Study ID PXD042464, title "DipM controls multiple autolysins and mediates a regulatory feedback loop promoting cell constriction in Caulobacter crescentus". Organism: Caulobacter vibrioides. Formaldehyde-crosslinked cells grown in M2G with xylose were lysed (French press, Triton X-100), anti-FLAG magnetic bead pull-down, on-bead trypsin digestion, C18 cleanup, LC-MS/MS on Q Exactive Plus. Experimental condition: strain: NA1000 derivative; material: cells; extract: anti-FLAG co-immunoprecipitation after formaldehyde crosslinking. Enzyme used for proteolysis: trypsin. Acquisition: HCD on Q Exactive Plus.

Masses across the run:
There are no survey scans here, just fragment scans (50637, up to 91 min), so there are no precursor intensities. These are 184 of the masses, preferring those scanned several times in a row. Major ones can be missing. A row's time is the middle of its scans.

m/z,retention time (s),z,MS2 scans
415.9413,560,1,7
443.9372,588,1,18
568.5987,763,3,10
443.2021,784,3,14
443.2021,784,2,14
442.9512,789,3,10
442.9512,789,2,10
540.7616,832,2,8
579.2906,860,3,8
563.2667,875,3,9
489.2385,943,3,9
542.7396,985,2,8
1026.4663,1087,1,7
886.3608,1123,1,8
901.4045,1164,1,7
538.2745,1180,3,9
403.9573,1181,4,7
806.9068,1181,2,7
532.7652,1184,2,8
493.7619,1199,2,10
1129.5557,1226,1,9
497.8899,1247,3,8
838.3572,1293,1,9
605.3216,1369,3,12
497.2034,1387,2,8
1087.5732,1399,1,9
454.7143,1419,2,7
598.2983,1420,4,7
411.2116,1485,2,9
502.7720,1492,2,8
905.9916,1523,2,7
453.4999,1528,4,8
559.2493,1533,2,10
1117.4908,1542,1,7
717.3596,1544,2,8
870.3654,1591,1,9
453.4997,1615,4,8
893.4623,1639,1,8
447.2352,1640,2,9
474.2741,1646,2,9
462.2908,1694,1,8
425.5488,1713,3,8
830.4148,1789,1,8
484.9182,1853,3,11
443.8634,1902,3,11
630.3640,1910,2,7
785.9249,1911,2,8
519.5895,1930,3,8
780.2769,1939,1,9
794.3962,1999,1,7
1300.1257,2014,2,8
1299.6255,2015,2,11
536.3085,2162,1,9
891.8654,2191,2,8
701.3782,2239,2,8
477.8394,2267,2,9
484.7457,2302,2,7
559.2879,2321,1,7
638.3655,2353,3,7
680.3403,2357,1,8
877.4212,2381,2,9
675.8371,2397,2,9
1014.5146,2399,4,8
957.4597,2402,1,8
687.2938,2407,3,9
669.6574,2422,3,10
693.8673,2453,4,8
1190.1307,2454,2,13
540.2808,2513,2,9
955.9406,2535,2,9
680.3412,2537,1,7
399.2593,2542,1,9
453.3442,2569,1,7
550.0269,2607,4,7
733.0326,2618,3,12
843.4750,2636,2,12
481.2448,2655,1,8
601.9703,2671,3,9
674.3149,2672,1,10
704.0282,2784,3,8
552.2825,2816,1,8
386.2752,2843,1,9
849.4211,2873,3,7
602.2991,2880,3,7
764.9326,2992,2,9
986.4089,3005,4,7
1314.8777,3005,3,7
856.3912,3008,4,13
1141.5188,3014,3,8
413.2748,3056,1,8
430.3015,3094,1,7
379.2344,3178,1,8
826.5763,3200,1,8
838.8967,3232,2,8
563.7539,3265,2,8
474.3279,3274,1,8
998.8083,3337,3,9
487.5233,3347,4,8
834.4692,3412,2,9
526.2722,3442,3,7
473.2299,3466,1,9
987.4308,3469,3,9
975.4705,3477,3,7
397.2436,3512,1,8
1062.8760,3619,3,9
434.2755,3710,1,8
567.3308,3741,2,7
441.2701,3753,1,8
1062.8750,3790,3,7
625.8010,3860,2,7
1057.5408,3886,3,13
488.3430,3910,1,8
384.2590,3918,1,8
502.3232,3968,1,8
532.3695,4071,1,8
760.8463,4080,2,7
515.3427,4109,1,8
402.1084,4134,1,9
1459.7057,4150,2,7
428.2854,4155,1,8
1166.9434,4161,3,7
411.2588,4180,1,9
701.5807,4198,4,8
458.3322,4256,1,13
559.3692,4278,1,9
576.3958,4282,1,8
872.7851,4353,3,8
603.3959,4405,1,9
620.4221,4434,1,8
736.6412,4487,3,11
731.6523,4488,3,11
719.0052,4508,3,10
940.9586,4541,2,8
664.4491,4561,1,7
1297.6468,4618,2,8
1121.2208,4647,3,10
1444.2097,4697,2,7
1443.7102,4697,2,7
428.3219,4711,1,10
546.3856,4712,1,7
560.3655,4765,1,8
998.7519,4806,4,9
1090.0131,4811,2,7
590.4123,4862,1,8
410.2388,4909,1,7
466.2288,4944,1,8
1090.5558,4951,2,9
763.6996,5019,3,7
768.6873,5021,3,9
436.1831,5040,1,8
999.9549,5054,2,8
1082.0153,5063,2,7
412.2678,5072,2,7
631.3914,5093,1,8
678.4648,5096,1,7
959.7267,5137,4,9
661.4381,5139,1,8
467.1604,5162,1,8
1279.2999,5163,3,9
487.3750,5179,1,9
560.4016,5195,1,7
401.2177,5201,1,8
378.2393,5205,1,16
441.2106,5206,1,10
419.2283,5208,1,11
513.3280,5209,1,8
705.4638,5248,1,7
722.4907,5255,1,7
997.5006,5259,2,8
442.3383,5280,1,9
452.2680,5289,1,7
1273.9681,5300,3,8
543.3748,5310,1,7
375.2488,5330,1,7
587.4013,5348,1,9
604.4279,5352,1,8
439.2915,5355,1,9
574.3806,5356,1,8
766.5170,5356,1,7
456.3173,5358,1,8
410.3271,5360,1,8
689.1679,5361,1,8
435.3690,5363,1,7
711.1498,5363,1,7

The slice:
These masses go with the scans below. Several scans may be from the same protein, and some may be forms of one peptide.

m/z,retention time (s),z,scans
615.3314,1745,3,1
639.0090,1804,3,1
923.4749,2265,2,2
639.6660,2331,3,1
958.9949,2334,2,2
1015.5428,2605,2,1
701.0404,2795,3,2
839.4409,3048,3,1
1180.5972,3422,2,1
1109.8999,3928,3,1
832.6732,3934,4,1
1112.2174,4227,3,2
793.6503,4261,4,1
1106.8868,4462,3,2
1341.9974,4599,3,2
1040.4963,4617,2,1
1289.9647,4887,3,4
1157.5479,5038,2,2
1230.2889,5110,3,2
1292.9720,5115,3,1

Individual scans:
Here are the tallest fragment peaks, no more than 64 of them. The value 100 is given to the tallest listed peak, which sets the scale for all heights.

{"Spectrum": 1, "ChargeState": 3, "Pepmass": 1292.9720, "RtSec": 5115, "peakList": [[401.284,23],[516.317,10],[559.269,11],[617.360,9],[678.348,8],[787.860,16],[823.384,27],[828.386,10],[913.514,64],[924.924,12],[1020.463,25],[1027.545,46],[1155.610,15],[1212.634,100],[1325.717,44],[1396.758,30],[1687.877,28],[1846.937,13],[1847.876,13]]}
Interpretation: (+57.02)-MIAWFGGAEPVTAEGAMALASAYQAIGQNPQATDLIR (0.20) or M(+57.02)IAWFGGAEPVTAEGAMALASAYQAIGQNPQATDLIR (0.15) or another sequence or form (0.65)
Protein: Soluble lytic murein transglycosylase SdpA (sdpA, A0A0H3C7P1), if the peptide is right
Marked peaks for the leading candidate: 401.284 y3, 516.317 y4, 559.269 b4, 617.360 y5, 913.514 y8, 1020.463 b9, 1027.545 y9, 1155.610 y10, 1212.634 y11, 1325.717 y12, 1396.758 y13, 1687.877 y15

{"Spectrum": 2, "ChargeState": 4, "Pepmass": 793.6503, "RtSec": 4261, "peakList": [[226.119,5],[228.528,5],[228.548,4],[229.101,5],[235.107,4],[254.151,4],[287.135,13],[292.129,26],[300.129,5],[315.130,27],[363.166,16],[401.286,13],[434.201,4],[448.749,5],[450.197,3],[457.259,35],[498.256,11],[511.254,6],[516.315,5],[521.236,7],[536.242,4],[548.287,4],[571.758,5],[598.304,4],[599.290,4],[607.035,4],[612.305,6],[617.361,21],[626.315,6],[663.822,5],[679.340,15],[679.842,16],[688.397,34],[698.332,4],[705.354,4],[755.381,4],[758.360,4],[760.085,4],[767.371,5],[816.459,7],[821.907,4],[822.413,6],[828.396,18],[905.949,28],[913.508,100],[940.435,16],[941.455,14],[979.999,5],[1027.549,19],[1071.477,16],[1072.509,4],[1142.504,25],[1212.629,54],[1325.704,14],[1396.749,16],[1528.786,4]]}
Interpretation: GGAEPVTAEGAMALASAYQAIGQNPQATDLIR (0.99)
Protein: Soluble lytic murein transglycosylase SdpA (sdpA, A0A0H3C7P1)
Marked peaks: 226.119 PQ internal, 235.107 AY internal, 287.135 a4, 292.129 YQ internal, 300.129 GQN internal, 315.130 b4, 363.166 AYQ internal, 401.286 y3, 434.201 AYQA internal, 448.749 y8-NH3++, 450.197 SAYQ internal, 457.259 y8++, 498.256 PVTAE internal, 511.254 b6, 516.315 y4, 598.304 y11-NH3++, 612.305 b7, 617.361 y5, 626.315 PQATDL internal, 688.397 y6, 816.459 y7, 913.508 y8, 940.435 b11, 1027.549 y9, 1071.477 b12, 1142.504 b13, 1212.629 y11, 1325.704 y12, 1396.749 y13

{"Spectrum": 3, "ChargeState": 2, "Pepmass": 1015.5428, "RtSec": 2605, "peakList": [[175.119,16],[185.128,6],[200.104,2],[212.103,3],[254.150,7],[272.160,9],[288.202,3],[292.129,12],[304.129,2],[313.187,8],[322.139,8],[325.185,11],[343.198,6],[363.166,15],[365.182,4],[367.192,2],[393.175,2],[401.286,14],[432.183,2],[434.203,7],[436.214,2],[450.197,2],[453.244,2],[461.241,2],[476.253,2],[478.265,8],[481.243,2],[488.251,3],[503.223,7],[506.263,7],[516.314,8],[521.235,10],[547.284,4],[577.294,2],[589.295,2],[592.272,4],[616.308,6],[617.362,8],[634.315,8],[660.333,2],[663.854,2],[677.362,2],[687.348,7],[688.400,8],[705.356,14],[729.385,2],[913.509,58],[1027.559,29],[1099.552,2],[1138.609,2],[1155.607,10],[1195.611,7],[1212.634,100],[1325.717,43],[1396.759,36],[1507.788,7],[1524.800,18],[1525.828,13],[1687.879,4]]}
Relative to scan 2, this peptide measures about 1141.50 Da lighter. Shared peaks include that scan's y4, y5, y6, y8, y9, y11, y12 and y13.
Interpretation: LASAYQAIGQNPQATDLIR (0.90)
Protein: Soluble lytic murein transglycosylase SdpA (sdpA, A0A0H3C7P1)
Marked peaks: 175.119 y1, 185.128 b2, 200.104 QA internal, 212.103 NP internal, 254.150 b3-H2O, 272.160 b3, 288.202 y2, 292.129 YQ internal, 304.129 SAY-H2O internal, 313.187 QAI internal, 322.139 SAY internal, 325.185 b4-H2O, 343.198 b4, 363.166 AYQ internal, 393.175 ASAY internal, 401.286 y3, 434.203 AYQA internal, 450.197 SAYQ internal, 476.253 YQAI internal, 478.265 a5, 488.251 b5-H2O, 506.263 b5, 516.314 y4, 616.308 b6-H2O, 617.362 y5, 634.315 b6, 677.362 a7, 687.348 b7-H2O, 688.400 y6, 705.356 b7, 913.509 y8, 1027.559 y9, 1099.552 b11-H2O, 1155.607 y10, 1195.611 y11-NH3, 1212.634 y11, 1325.717 y12, 1396.759 y13, 1507.788 y14-NH3, 1524.800 y14, 1687.879 y15

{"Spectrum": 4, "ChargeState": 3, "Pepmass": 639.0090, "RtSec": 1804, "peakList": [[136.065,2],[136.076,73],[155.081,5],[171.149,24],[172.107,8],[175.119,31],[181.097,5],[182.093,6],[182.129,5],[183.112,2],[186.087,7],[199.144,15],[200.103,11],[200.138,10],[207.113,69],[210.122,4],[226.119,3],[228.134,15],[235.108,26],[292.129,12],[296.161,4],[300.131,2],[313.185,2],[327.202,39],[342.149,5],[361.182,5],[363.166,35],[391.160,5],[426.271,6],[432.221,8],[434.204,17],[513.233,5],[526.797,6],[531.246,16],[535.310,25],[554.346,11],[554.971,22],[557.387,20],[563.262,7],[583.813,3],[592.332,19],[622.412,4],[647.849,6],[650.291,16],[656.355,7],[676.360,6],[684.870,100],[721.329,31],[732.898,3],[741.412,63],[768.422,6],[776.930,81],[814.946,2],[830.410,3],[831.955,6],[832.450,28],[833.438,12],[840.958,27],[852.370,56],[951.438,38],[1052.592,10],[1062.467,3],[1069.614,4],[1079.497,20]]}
Interpretation: AYQAIGQNPQATDLIRR (0.99)
Protein: Soluble lytic murein transglycosylase SdpA (sdpA, A0A0H3C7P1)
Marked peaks: 136.076 Y immonium, 172.107 QA-CO internal, 175.119 y1, 186.087 GQ internal, 200.103 QA internal, 207.113 a2, 226.119 PQ internal, 235.108 b2, 292.129 YQ internal, 300.131 GQN internal, 313.185 QAI internal, 363.166 b3, 434.204 b4, 513.233 PQATD internal, 526.797 y9-NH3++, 535.310 y9++, 557.387 y4, 583.813 y10-NH3++, 592.332 y10++, 647.849 y11-NH3++, 656.355 y11++, 676.360 y12-NH3++, 684.870 y12++, 732.898 y13-NH3++, 741.412 y13++, 768.422 y14-NH3++, 776.930 y14++, 831.955 y15-H2O++, 832.450 y15-NH3++, 840.958 y15++, 1052.592 y9-NH3, 1069.614 y9

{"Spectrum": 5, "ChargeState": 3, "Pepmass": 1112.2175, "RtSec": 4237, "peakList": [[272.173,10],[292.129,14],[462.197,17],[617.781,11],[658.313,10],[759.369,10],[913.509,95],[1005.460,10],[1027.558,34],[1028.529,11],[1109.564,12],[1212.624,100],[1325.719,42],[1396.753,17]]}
Against scan 2, the neutral mass is about 163.06 Da heavier. The peaks in common include scan 2's y8, y9, y11, y12 and y13.
Interpretation: FGGAEPVTAEGAM(+15.99)ALASAYQAIGQNPQATDLIR (0.90)
Protein: Soluble lytic murein transglycosylase SdpA (sdpA, A0A0H3C7P1)
Marked peaks: 292.129 YQ internal, 462.197 b5, 658.313 b7, 759.369 b8, 913.509 y8, 1027.558 y9, 1212.624 y11, 1325.719 y12, 1396.753 y13

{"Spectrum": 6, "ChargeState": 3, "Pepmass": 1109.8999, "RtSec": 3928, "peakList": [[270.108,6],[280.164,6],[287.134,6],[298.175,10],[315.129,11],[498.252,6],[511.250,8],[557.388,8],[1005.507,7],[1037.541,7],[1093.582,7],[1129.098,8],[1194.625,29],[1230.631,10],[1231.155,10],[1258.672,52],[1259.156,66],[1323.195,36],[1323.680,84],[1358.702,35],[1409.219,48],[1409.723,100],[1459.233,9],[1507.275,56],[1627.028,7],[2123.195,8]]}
Relative to scan 2, this peptide measures about 156.11 Da heavier. The peaks in common include scan 2's b4 and b6. Moved by the same mass: that scan's y3 to 557.388 (y4 here).
Interpretation: GGAEPVTAEGAMALASAYQAIGQNPQATDLIRR (0.90)
Protein: Soluble lytic murein transglycosylase SdpA (sdpA, A0A0H3C7P1)
Marked peaks: 280.164 PVT-H2O internal, 287.134 a4, 298.175 PVT internal, 315.129 b4, 498.252 PVTAE internal, 511.250 b6, 557.388 y4, 1093.582 y20++, 1129.098 y21++, 1194.625 y22++, 1258.672 y24++, 1323.195 y25++, 1358.702 y26++, 1409.219 y27++, 1409.723 y27++ iso1, 1507.275 y29++

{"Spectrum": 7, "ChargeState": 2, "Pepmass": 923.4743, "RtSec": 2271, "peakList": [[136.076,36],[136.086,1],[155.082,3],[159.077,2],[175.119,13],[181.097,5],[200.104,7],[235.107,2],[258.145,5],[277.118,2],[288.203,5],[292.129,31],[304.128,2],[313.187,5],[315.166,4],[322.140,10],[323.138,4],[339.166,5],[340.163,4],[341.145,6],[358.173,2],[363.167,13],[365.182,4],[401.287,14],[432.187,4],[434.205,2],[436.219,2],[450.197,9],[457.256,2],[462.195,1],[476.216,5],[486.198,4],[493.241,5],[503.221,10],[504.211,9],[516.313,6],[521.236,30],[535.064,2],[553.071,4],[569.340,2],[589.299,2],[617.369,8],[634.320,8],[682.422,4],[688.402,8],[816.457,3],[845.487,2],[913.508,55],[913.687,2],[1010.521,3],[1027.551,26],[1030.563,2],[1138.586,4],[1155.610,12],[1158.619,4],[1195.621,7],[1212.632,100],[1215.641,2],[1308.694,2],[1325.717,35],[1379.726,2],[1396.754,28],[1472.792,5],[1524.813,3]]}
Relative to scan 3, the neutral mass is about 184.14 Da lighter. Shared peaks include scan 3's y6, y8, y9, y10, y11, y12, y13 and y14.
Interpretation: SAYQAIGQNPQATDLIR (0.99)
Protein: Soluble lytic murein transglycosylase SdpA (sdpA, A0A0H3C7P1)
Marked peaks: 136.076 Y immonium, 159.077 b2, 175.119 y1, 200.104 QA internal, 235.107 AY internal, 288.203 y2, 292.129 YQ internal, 304.128 b3-H2O, 313.187 QAI internal, 322.140 b3, 340.163 QNP internal, 363.167 AYQ internal, 401.287 y3, 432.187 b4-H2O, 434.205 AYQA internal, 450.197 b4, 457.256 y8++, 493.241 a5, 503.221 b5-H2O, 504.211 b5-NH3, 516.313 y4, 521.236 b5, 634.320 b6, 688.402 y6, 816.457 y7, 913.508 y8, 1010.521 y9-NH3, 1027.551 y9, 1138.586 y10-NH3, 1155.610 y10, 1212.632 y11, 1308.694 y12-NH3, 1325.717 y12, 1379.726 y13-NH3, 1396.754 y13, 1524.813 y14

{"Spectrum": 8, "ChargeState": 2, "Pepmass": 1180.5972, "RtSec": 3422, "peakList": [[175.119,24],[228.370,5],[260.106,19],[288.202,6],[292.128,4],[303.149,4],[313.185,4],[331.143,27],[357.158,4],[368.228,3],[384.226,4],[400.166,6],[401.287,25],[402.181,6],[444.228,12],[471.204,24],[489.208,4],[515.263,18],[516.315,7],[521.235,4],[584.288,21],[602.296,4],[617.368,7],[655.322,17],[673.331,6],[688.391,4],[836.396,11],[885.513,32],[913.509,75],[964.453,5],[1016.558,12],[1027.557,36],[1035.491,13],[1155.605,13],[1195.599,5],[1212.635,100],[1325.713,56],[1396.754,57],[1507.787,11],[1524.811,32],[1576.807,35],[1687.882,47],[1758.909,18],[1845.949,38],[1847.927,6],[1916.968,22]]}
Relative to scan 3, the neutral mass is about 330.11 Da heavier. Recurring here: scan 3's y8, y9, y10, y11, y12, y13, y14 and y15.
Interpretation: GAMALASAYQAIGQNPQATDLIR (0.90)
Protein: Soluble lytic murein transglycosylase SdpA (sdpA, A0A0H3C7P1)
Marked peaks: 175.119 y1, 260.106 b3, 288.202 y2, 292.128 YQ internal, 303.149 a4, 313.185 QAI internal, 331.143 b4, 401.287 y3, 444.228 b5, 515.263 b6, 516.315 y4, 584.288 b7-H2O, 602.296 b7, 655.322 b8-H2O, 673.331 b8, 836.396 b9, 913.509 y8, 964.453 b10, 1027.557 y9, 1035.491 b11, 1155.605 y10, 1195.599 y11-NH3, 1212.635 y11, 1325.713 y12, 1396.754 y13, 1507.787 y14-NH3, 1524.811 y14, 1687.882 y15, 1758.909 y16, 1845.949 y17, 1916.968 y18

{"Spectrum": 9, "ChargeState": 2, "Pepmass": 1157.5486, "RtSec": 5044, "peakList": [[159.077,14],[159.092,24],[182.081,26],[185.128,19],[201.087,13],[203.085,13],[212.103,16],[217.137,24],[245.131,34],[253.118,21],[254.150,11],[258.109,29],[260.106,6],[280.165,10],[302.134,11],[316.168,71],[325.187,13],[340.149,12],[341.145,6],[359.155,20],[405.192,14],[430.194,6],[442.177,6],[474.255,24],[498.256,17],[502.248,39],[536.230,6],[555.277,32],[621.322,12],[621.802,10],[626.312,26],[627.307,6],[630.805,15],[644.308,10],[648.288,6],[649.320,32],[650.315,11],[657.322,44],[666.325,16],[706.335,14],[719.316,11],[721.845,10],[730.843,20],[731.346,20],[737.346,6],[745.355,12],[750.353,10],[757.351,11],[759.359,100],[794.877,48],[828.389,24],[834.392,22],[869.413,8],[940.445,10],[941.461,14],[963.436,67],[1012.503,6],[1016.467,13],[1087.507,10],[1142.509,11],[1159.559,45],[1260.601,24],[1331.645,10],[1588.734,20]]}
Interpretation: MIAWFGGAEPVTAEGAMALASAY (0.99)
Protein: Soluble lytic murein transglycosylase SdpA (sdpA, A0A0H3C7P1)
Marked peaks: 159.092 W immonium, 182.081 y1, 217.137 a2, 245.131 b2, 253.118 y2, 258.109 GAE internal, 260.106 GAM internal, 302.134 TAE internal, 316.168 b3, 340.149 y3, 359.155 TAEG internal, 405.192 AWF internal, 474.255 a4, 498.256 PVTAE internal, 502.248 b4, 555.277 PVTAEG internal, 621.322 a5, 649.320 b5, 706.335 b6, 745.355 b7-H2O, 834.392 b8, 963.436 b9, 1159.559 b11, 1260.601 b12, 1331.645 b13, 1588.734 b16

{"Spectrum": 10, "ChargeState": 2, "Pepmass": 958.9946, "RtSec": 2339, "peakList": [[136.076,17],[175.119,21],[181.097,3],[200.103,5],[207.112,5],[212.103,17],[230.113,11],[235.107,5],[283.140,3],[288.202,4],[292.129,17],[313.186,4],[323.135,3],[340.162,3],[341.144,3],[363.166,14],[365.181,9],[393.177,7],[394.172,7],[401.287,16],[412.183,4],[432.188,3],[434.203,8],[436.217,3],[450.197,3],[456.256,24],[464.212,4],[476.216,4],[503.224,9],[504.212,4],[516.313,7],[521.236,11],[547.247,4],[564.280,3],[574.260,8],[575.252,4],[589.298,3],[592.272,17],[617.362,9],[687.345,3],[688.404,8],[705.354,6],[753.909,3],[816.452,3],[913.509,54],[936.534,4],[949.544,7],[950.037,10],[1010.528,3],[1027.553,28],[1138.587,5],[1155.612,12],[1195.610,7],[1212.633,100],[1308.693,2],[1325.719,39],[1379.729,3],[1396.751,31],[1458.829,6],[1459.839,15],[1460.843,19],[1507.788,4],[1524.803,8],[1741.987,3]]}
Compared with scan 7, this peptide measures about 71.04 Da heavier. The peaks in common include scan 7's y7, y8, y9, y10, y11, y12, y13 and y14. Shifted by that mass: that scan's b2 to 230.113 (b3 here), b3 to 393.177 (b4 here), b4 to 521.236 (b5 here), b5 to 592.272 (b6 here), b6 to 705.354 (b7 here).
Interpretation: ASAYQAIGQNPQATDLIR (0.99)
Protein: Soluble lytic murein transglycosylase SdpA (sdpA, A0A0H3C7P1)
Marked peaks: 136.076 Y immonium, 175.119 y1, 200.103 QA internal, 207.112 AY-CO internal, 212.103 b3-H2O, 230.113 b3, 235.107 AY internal, 288.202 y2, 292.129 YQ internal, 313.186 QAI internal, 340.162 QNP internal, 363.166 AYQ internal, 365.181 a4, 393.177 b4, 401.287 y3, 434.203 AYQA internal, 450.197 SAYQ internal, 503.224 b5-H2O, 504.212 b5-NH3, 516.313 y4, 521.236 b5, 564.280 a6, 574.260 b6-H2O, 592.272 b6, 617.362 y5, 687.345 b7-H2O, 688.404 y6, 705.354 b7, 753.909 y14-H2O++, 816.452 y7, 913.509 y8, 1010.528 y9-NH3, 1027.553 y9, 1138.587 y10-NH3, 1155.612 y10, 1195.610 y11-NH3, 1212.633 y11, 1308.693 y12-NH3, 1325.719 y12, 1379.729 y13-NH3, 1396.751 y13, 1507.788 y14-NH3, 1524.803 y14

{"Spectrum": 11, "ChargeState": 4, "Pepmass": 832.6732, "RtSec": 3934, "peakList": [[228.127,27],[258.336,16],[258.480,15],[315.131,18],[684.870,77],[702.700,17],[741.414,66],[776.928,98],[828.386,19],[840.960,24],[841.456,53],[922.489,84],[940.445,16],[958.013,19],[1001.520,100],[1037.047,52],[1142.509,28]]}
Against scan 2, this peptide measures about 156.09 Da heavier. Shared peaks include scan 2's b4, b11 and b13.
Interpretation: GGAEPVTAEGAMALASAYQAIGQNPQATDLIRR (0.90)
Protein: Soluble lytic murein transglycosylase SdpA (sdpA, A0A0H3C7P1)
Marked peaks: 315.131 b4, 684.870 y12++, 741.414 y13++, 776.928 y14++, 840.960 y15++, 922.489 y16++, 940.445 b11, 958.013 y17++, 1001.520 y18++, 1037.047 y19++, 1142.509 b13

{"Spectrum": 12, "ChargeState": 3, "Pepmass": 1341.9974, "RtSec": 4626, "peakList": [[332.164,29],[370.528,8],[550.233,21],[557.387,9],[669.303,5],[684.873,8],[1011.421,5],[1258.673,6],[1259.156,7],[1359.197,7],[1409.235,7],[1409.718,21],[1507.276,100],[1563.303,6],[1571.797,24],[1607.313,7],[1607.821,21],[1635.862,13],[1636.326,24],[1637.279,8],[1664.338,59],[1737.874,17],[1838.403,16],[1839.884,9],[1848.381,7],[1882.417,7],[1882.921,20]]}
Interpretation: M(+15.99)IAW(+31.99)FGGAEPVTAEGAMALASAYQAIGQNPQATDLIRR (0.40) or another sequence or form (0.60)
Protein: Soluble lytic murein transglycosylase SdpA (sdpA, A0A0H3C7P1), if the peptide is right
Marked peaks: 332.164 b3, 550.233 b4, 557.387 y4, 684.873 y12++, 1011.421 b9, 1507.276 y29++, 1571.797 y30++, 1607.313 y31++, 1607.821 y31++ iso1, 1664.338 y33++, 1737.874 y34++, 1838.403 y35-NH3++, 1882.417 y36++, 1882.921 y36++ iso1

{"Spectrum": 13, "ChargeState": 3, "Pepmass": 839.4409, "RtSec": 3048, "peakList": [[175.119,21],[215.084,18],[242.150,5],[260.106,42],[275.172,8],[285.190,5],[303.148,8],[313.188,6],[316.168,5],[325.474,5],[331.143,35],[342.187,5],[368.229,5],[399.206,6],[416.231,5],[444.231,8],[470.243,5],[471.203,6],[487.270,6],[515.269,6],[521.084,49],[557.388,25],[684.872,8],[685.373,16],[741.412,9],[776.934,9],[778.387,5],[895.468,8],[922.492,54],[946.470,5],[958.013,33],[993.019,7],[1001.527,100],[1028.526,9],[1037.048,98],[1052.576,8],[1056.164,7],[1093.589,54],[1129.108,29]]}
Relative to scan 8, the neutral mass is about 156.12 Da heavier. Shared peaks include that scan's b3, b4, b5, b6 and y1.
Interpretation: GAMALASAYQAIGQNPQATDLIRR (0.90)
Protein: Soluble lytic murein transglycosylase SdpA (sdpA, A0A0H3C7P1)
Marked peaks: 175.119 y1, 242.150 AIG internal, 260.106 b3, 303.148 a4, 313.188 QAI internal, 316.168 MAL internal, 331.143 b4, 416.231 a5, 444.231 b5, 487.270 a6, 515.269 b6, 557.388 y4, 684.872 y12++, 741.412 y13++, 776.934 y14++, 922.492 y16++, 958.013 y17++, 993.019 y18-NH3++, 1001.527 y18++, 1028.526 y19-NH3++, 1037.048 y19++, 1052.576 y9-NH3, 1093.589 y20++, 1129.108 y21++

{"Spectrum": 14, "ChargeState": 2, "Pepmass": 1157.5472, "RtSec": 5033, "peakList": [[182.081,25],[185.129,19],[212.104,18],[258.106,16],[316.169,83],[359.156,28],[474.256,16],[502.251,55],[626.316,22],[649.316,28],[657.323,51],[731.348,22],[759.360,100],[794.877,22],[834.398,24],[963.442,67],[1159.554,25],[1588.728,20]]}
Same precursor as scan 9 and at about the same time. Shared peaks include scan 9's b3, b4, b5, b8, b9, b11, b16 and y1.
Interpretation: MIAWFGGAEPVTAEGAMALASAY (0.90)
Protein: Soluble lytic murein transglycosylase SdpA (sdpA, A0A0H3C7P1)
Marked peaks: 182.081 y1, 185.129 IA internal, 258.106 GAE internal, 316.169 b3, 359.156 TAEG internal, 474.256 a4, 502.251 b4, 649.316 b5, 834.398 b8, 963.442 b9, 1159.554 b11, 1588.728 b16

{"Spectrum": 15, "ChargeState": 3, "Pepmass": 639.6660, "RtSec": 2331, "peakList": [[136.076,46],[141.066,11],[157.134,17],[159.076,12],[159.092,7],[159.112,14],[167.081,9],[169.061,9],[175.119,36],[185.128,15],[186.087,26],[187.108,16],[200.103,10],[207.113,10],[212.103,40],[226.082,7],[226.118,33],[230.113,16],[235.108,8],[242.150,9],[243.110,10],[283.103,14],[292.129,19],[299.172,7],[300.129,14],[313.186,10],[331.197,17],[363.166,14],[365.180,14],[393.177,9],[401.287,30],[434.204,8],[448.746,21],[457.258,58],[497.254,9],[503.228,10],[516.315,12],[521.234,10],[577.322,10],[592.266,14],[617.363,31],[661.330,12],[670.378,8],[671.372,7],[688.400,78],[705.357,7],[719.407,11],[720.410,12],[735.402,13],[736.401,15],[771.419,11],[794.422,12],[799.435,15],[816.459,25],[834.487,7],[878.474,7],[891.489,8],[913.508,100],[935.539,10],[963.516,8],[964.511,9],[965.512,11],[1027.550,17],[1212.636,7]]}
The same neutral mass as scan 10, in a different charge state and at about the same time. Shared peaks include that scan's y3, y4, y5, y6, y7, y8, y9 and y11.
Interpretation: ASAYQAIGQNPQATDLIR (0.99)
Protein: Soluble lytic murein transglycosylase SdpA (sdpA, A0A0H3C7P1)
Marked peaks: 136.076 Y immonium, 141.066 b2-H2O, 157.134 AI-CO internal, 159.076 b2, 175.119 y1, 185.128 AI internal, 186.087 GQ internal, 200.103 QA internal, 207.113 AY-CO internal, 212.103 b3-H2O, 226.118 PQ internal, 230.113 b3, 235.108 AY internal, 242.150 AIG internal, 243.110 QN internal, 292.129 YQ internal, 299.172 IGQ internal, 300.129 GQN internal, 313.186 QAI internal, 363.166 AYQ internal, 365.180 a4, 393.177 b4, 401.287 y3, 434.204 AYQA internal, 448.746 y8-NH3++, 457.258 y8++, 503.228 b5-H2O, 516.315 y4, 521.234 b5, 592.266 b6, 617.363 y5, 671.372 y6-NH3, 688.400 y6, 705.357 b7, 799.435 y7-NH3, 816.459 y7, 913.508 y8, 1027.550 y9, 1212.636 y11

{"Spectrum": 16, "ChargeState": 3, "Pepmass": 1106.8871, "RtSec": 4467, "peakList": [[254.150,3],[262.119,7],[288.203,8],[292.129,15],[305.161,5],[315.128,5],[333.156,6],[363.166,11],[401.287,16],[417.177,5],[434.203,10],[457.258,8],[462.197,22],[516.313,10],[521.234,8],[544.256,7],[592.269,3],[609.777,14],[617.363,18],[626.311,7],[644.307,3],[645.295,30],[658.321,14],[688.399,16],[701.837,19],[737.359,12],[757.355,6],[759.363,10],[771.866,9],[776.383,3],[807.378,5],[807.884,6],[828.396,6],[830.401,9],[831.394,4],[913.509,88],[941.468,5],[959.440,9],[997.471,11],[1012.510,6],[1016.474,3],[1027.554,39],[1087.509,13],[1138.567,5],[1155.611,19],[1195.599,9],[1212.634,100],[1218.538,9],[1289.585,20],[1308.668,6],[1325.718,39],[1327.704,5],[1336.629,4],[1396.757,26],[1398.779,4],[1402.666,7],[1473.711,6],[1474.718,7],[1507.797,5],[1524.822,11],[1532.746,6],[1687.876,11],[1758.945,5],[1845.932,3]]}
Compared with scan 5, this peptide measures about 15.99 Da lighter. Recurring here: scan 5's b5, b7, b8, y8, y9, y11, y12 and y13.
Interpretation: FGGAEPVTAEGAMALASAYQAIGQNPQATDLIR (0.99)
Protein: Soluble lytic murein transglycosylase SdpA (sdpA, A0A0H3C7P1)
Marked peaks: 262.119 b3, 288.203 y2, 292.129 YQ internal, 305.161 a4, 315.128 GGAE internal, 333.156 b4, 363.166 AYQ internal, 401.287 y3, 434.203 a5, 457.258 y8++, 462.197 b5, 516.313 y4, 617.363 y5, 626.311 PQATDL internal, 658.321 b7, 688.399 y6, 759.363 b8, 830.401 b9, 913.509 y8, 959.440 b10, 1016.474 b11, 1027.554 y9, 1087.509 b12, 1155.611 y10, 1195.599 y11-NH3, 1212.634 y11, 1218.538 b13, 1289.585 b14, 1325.718 y12, 1396.757 y13, 1402.666 b15, 1473.711 b16, 1474.718 b16 iso1, 1507.797 y14-NH3, 1524.822 y14, 1687.876 y15, 1845.932 y17

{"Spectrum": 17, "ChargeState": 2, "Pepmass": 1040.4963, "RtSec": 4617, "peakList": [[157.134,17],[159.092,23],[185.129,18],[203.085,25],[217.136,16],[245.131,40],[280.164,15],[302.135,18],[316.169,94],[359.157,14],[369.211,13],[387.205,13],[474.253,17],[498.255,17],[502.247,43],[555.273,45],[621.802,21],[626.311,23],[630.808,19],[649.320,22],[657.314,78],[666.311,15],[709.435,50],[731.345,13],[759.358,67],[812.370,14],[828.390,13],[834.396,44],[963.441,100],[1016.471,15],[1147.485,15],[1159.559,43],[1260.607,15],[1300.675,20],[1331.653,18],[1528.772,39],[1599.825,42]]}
Relative to scan 14, the neutral mass is about 234.10 Da lighter. Recurring here: that scan's b3, b4, b5, b8, b9 and b11.
Interpretation: MIAWFGGAEPVTAEGAMALAS (0.90)
Protein: Soluble lytic murein transglycosylase SdpA (sdpA, A0A0H3C7P1)
Marked peaks: 157.134 IA-CO internal, 159.092 W immonium, 185.129 IA internal, 203.085 AM internal, 217.136 a2, 245.131 b2, 302.135 TAE internal, 316.169 b3, 359.157 TAEG internal, 369.211 PVTA internal, 387.205 AMAL internal, 474.253 a4, 498.255 PVTAE internal, 502.247 b4, 555.273 PVTAEG internal, 649.320 b5, 731.345 y8-H2O, 834.396 b8, 963.441 b9, 1159.559 b11, 1260.607 b12, 1331.653 b13

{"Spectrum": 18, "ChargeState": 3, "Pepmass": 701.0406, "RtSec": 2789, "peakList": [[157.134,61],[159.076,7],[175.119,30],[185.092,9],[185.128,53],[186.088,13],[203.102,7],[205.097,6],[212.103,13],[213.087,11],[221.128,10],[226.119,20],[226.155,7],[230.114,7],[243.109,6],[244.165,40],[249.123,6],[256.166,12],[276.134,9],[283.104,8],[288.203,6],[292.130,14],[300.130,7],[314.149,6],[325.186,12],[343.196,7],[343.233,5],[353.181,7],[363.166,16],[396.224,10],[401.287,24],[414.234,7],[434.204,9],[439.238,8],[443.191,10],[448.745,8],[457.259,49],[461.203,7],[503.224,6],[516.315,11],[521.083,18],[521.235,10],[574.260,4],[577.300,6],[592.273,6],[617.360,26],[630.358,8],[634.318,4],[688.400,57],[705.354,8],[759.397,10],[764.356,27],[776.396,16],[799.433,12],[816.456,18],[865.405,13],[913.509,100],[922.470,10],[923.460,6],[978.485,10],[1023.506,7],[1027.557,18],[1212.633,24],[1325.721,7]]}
Against scan 3, this peptide measures about 71.03 Da heavier. Recurring here: scan 3's y3, y4, y5, y6, y8, y9, y11 and y12. Shifted by that mass: that scan's b3 to 343.196 (b4 here), b4 to 414.234 (b5 here), b5 to 577.300 (b6 here), b6 to 705.354 (b7 here), b7 to 776.396 (b8 here).
Interpretation: ALASAYQAIGQNPQATDLIR (0.99)
Protein: Soluble lytic murein transglycosylase SdpA (sdpA, A0A0H3C7P1)
Marked peaks: 157.134 a2, 159.076 AS internal, 175.119 y1, 185.128 b2, 186.088 GQ internal, 212.103 NP internal, 226.119 PQ internal, 230.114 ASA internal, 243.109 QN internal, 256.166 b3, 288.203 y2, 292.130 YQ internal, 300.130 GQN internal, 325.186 b4-H2O, 343.196 b4, 363.166 AYQ internal, 396.224 b5-H2O, 401.287 y3, 414.234 b5, 434.204 AYQA internal, 448.745 y8-NH3++, 457.259 y8++, 516.315 y4, 577.300 b6, 617.360 y5, 688.400 y6, 705.354 b7, 776.396 b8, 799.433 y7-NH3, 816.456 y7, 913.509 y8, 1027.557 y9, 1212.633 y11, 1325.721 y12

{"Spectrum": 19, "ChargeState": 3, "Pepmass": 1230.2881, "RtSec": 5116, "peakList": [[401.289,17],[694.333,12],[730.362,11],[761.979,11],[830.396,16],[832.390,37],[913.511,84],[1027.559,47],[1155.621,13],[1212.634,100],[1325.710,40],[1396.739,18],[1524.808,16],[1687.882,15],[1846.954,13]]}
Compared with scan 16, this peptide measures about 370.20 Da heavier. Recurring here: that scan's y8, y9, y10, y11, y12, y13, y14 and y15. Shifted by that mass: scan 16's b5 to 832.390 (b8 here).
Interpretation: IAWFGGAEPVTAEGAMALASAYQAIGQNPQATDLIR (0.90)
Protein: Soluble lytic murein transglycosylase SdpA (sdpA, A0A0H3C7P1)
Marked peaks: 401.289 y3, 832.390 b8, 913.511 y8, 1027.559 y9, 1155.621 y10, 1212.634 y11, 1325.710 y12, 1396.739 y13, 1524.808 y14, 1687.882 y15

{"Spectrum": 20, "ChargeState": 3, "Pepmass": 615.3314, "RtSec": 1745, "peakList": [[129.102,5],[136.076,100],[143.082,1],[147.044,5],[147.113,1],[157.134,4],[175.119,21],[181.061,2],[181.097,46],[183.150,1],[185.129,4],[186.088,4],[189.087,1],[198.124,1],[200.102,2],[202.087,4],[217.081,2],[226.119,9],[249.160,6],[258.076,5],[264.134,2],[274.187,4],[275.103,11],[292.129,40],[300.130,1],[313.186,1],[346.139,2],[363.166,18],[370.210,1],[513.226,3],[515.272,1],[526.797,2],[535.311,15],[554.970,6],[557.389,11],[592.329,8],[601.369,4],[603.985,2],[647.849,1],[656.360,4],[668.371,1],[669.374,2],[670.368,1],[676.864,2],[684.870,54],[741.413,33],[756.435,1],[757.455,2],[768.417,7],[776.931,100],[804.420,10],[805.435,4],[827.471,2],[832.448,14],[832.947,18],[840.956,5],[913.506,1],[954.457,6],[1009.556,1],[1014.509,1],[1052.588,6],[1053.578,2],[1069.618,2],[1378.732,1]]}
Compared with scan 4, this peptide measures about 71.03 Da lighter. Shared peaks include scan 4's y9, y9++, y10++, y11++, y12++, y13++, y14++ and y15++. Shifted by that mass: that scan's b3 to 292.129 (b2 here), b4 to 363.166 (b3 here).
Interpretation: YQAIGQNPQATDLIRR (0.99)
Protein: Soluble lytic murein transglycosylase SdpA (sdpA, A0A0H3C7P1)
Marked peaks: 136.076 Y immonium, 157.134 AI-CO internal, 175.119 y1, 185.129 AI internal, 186.088 GQ internal, 189.087 TD-CO internal, 198.124 PQ-CO internal, 200.102 QA internal, 217.081 TD internal, 226.119 PQ internal, 264.134 a2, 275.103 b2-NH3, 292.129 b2, 300.130 GQN internal, 313.186 QAI internal, 346.139 b3-NH3, 363.166 b3, 370.210 QAIG internal, 513.226 PQATD internal, 526.797 y9-NH3++, 535.311 y9++, 557.389 y4, 592.329 y10++, 647.849 y11-NH3++, 656.360 y11++, 684.870 y12++, 741.413 y13++, 756.435 y6-NH3, 768.417 y14-NH3++, 776.931 y14++, 827.471 y7-NH3, 832.448 y15-NH3++, 832.947 y15-NH3++ iso1, 840.956 y15++, 1052.588 y9-NH3, 1069.618 y9

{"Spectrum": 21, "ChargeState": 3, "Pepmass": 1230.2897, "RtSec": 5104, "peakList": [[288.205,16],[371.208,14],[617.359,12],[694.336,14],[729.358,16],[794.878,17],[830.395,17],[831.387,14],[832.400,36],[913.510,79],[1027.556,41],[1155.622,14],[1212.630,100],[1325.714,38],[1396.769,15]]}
The same precursor as scan 19 and at about the same time. Shared peaks include that scan's b8, y8, y9, y10, y11, y12 and y13.
Interpretation: IAWFGGAEPVTAEGAMALASAYQAIGQNPQATDLIR (0.90)
Protein: Soluble lytic murein transglycosylase SdpA (sdpA, A0A0H3C7P1)
Marked peaks: 288.205 y2, 371.208 b3, 617.359 y5, 832.400 b8, 913.510 y8, 1027.556 y9, 1155.622 y10, 1212.630 y11, 1325.714 y12, 1396.769 y13

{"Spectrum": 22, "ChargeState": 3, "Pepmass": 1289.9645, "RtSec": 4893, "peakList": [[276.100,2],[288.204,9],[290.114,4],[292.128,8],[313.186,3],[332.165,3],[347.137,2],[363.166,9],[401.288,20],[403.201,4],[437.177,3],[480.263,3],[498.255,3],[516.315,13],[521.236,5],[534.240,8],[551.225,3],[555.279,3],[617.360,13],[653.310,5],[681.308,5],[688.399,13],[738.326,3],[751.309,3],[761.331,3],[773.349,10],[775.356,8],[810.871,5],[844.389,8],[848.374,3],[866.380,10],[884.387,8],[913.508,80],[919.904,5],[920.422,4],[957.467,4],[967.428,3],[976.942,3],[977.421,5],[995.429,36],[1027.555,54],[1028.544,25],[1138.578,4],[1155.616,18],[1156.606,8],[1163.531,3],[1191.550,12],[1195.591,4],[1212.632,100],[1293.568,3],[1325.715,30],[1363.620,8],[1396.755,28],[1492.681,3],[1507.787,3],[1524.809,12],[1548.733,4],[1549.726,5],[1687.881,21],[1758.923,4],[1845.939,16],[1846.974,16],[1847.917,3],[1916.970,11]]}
Against scan 5, this peptide measures about 533.24 Da heavier. Recurring here: scan 5's y8, y9, y11, y12 and y13. Shifted by that mass: that scan's b5 to 995.429 (b9 here), b7 to 1191.550 (b11 here).
Interpretation: MIAW(+31.99)FGGAEPVTAEGAM(+15.99)ALASAYQAIGQNPQATDLIR (0.75) or M(+31.99)IAWFGGAEPVTAEGAM(+15.99)ALASAYQAIGQNPQATDLIR (0.10) or another sequence or form (0.15)
Protein: Soluble lytic murein transglycosylase SdpA (sdpA, A0A0H3C7P1)
Marked peaks for the leading candidate: 276.100 GAM(+15.99) internal, 288.204 y2, 290.114 AW(+31.99) internal, 292.128 YQ internal, 313.186 QAI internal, 332.165 M(+15.99)AL internal, 347.137 GAM(+15.99)A internal, 363.166 AYQ internal, 401.288 y3, 403.201 IAW(+31.99) internal, 498.255 PVTAE internal, 516.315 y4, 534.240 b4, 555.279 PVTAEG internal, 617.360 y5, 653.310 a5, 681.308 b5, 688.399 y6, 738.326 b6, 848.374 b8-H2O, 866.380 b8, 913.508 y8, 967.428 a9, 977.421 b9-H2O, 995.429 b9, 1027.555 y9, 1138.578 y10-NH3, 1155.616 y10, 1191.550 b11, 1195.591 y11-NH3, 1212.632 y11, 1325.715 y12, 1363.620 b13, 1396.755 y13, 1492.681 b14, 1507.787 y14-NH3, 1524.809 y14, 1549.726 b15, 1687.881 y15, 1758.923 y16, 1845.939 y17, 1916.970 y18

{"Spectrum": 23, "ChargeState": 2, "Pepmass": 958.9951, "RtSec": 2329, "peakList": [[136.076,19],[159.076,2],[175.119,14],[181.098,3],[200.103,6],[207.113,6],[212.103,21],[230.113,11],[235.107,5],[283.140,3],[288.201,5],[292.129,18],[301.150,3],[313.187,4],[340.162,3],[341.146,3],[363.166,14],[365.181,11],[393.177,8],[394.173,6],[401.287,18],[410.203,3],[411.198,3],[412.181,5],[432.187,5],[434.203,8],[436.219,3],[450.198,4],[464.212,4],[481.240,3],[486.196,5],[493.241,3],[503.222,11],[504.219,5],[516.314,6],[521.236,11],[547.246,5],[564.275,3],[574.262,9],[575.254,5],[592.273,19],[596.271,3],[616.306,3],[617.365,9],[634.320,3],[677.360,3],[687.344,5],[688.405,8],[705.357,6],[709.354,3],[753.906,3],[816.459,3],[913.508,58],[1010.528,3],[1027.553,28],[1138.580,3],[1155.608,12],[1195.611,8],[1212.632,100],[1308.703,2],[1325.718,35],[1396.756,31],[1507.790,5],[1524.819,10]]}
The same neutral mass as scan 15, in a different charge state and at about the same time. The peaks in common include that scan's y3, y4, y5, y6, y7, y8, y9 and y11.
Interpretation: ASAYQAIGQNPQATDLIR (0.99)
Protein: Soluble lytic murein transglycosylase SdpA (sdpA, A0A0H3C7P1)
Marked peaks: 136.076 Y immonium, 159.076 b2, 175.119 y1, 200.103 QA internal, 207.113 AY-CO internal, 212.103 b3-H2O, 230.113 b3, 235.107 AY internal, 283.140 QAT-H2O internal, 288.201 y2, 292.129 YQ internal, 301.150 QAT internal, 313.187 QAI internal, 340.162 QNP internal, 363.166 AYQ internal, 365.181 a4, 393.177 b4, 401.287 y3, 411.198 NPQA internal, 434.203 AYQA internal, 450.198 SAYQ internal, 493.241 a5, 503.222 b5-H2O, 516.314 y4, 521.236 b5, 564.275 a6, 574.262 b6-H2O, 592.273 b6, 617.365 y5, 677.360 a7, 687.344 b7-H2O, 688.405 y6, 705.357 b7, 753.906 y14-H2O++, 816.459 y7, 913.508 y8, 1010.528 y9-NH3, 1027.553 y9, 1138.580 y10-NH3, 1155.608 y10, 1195.611 y11-NH3, 1212.632 y11, 1308.703 y12-NH3, 1325.718 y12, 1396.756 y13, 1507.790 y14-NH3, 1524.819 y14

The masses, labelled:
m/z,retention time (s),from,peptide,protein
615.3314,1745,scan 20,YQAIGQNPQATDLIRR,sdpA
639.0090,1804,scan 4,AYQAIGQNPQATDLIRR,sdpA
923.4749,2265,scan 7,SAYQAIGQNPQATDLIR,sdpA
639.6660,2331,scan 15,ASAYQAIGQNPQATDLIR,sdpA
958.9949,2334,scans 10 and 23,ASAYQAIGQNPQATDLIR,sdpA
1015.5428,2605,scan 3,LASAYQAIGQNPQATDLIR,sdpA
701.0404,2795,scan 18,ALASAYQAIGQNPQATDLIR,sdpA
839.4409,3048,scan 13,GAMALASAYQAIGQNPQATDLIRR,sdpA
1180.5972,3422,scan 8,GAMALASAYQAIGQNPQATDLIR,sdpA
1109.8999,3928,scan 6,GGAEPVTAEGAMALASAYQAIGQNPQATDLIRR,sdpA
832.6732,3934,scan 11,GGAEPVTAEGAMALASAYQAIGQNPQATDLIRR,sdpA
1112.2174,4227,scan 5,FGGAEPVTAEGAM(+15.99)ALASAYQAIGQNPQATDLIR,sdpA
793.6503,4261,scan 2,GGAEPVTAEGAMALASAYQAIGQNPQATDLIR,sdpA
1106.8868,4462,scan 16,FGGAEPVTAEGAMALASAYQAIGQNPQATDLIR,sdpA
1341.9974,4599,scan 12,M(+15.99)IAW(+31.99)FGGAEPVTAEGAMALASAYQAIGQNPQATDLIRR (only a guess),"sdpA, if the peptide is right"
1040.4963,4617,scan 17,MIAWFGGAEPVTAEGAMALAS,sdpA
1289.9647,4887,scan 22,MIAW(+31.99)FGGAEPVTAEGAM(+15.99)ALASAYQAIGQNPQATDLIR (site uncertain),sdpA
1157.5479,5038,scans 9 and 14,MIAWFGGAEPVTAEGAMALASAY,sdpA
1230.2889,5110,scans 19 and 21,IAWFGGAEPVTAEGAMALASAYQAIGQNPQATDLIR,sdpA
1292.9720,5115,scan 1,(+57.02)-MIAWFGGAEPVTAEGAMALASAYQAIGQNPQATDLIR (only a guess),"sdpA, if the peptide is right"

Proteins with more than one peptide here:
- Scans 2, 3, 4, 5, 6, 7, 8, 9, 10, 11, 13, 14, 15, 16, 17, 18, 19, 20, 21, 22 and 23: 15 peptides of Soluble lytic murein transglycosylase SdpA (sdpA, A0A0H3C7P1). These scans cover residues 141-178 of its 699 residues. Scans 1 and 12 may belong here too.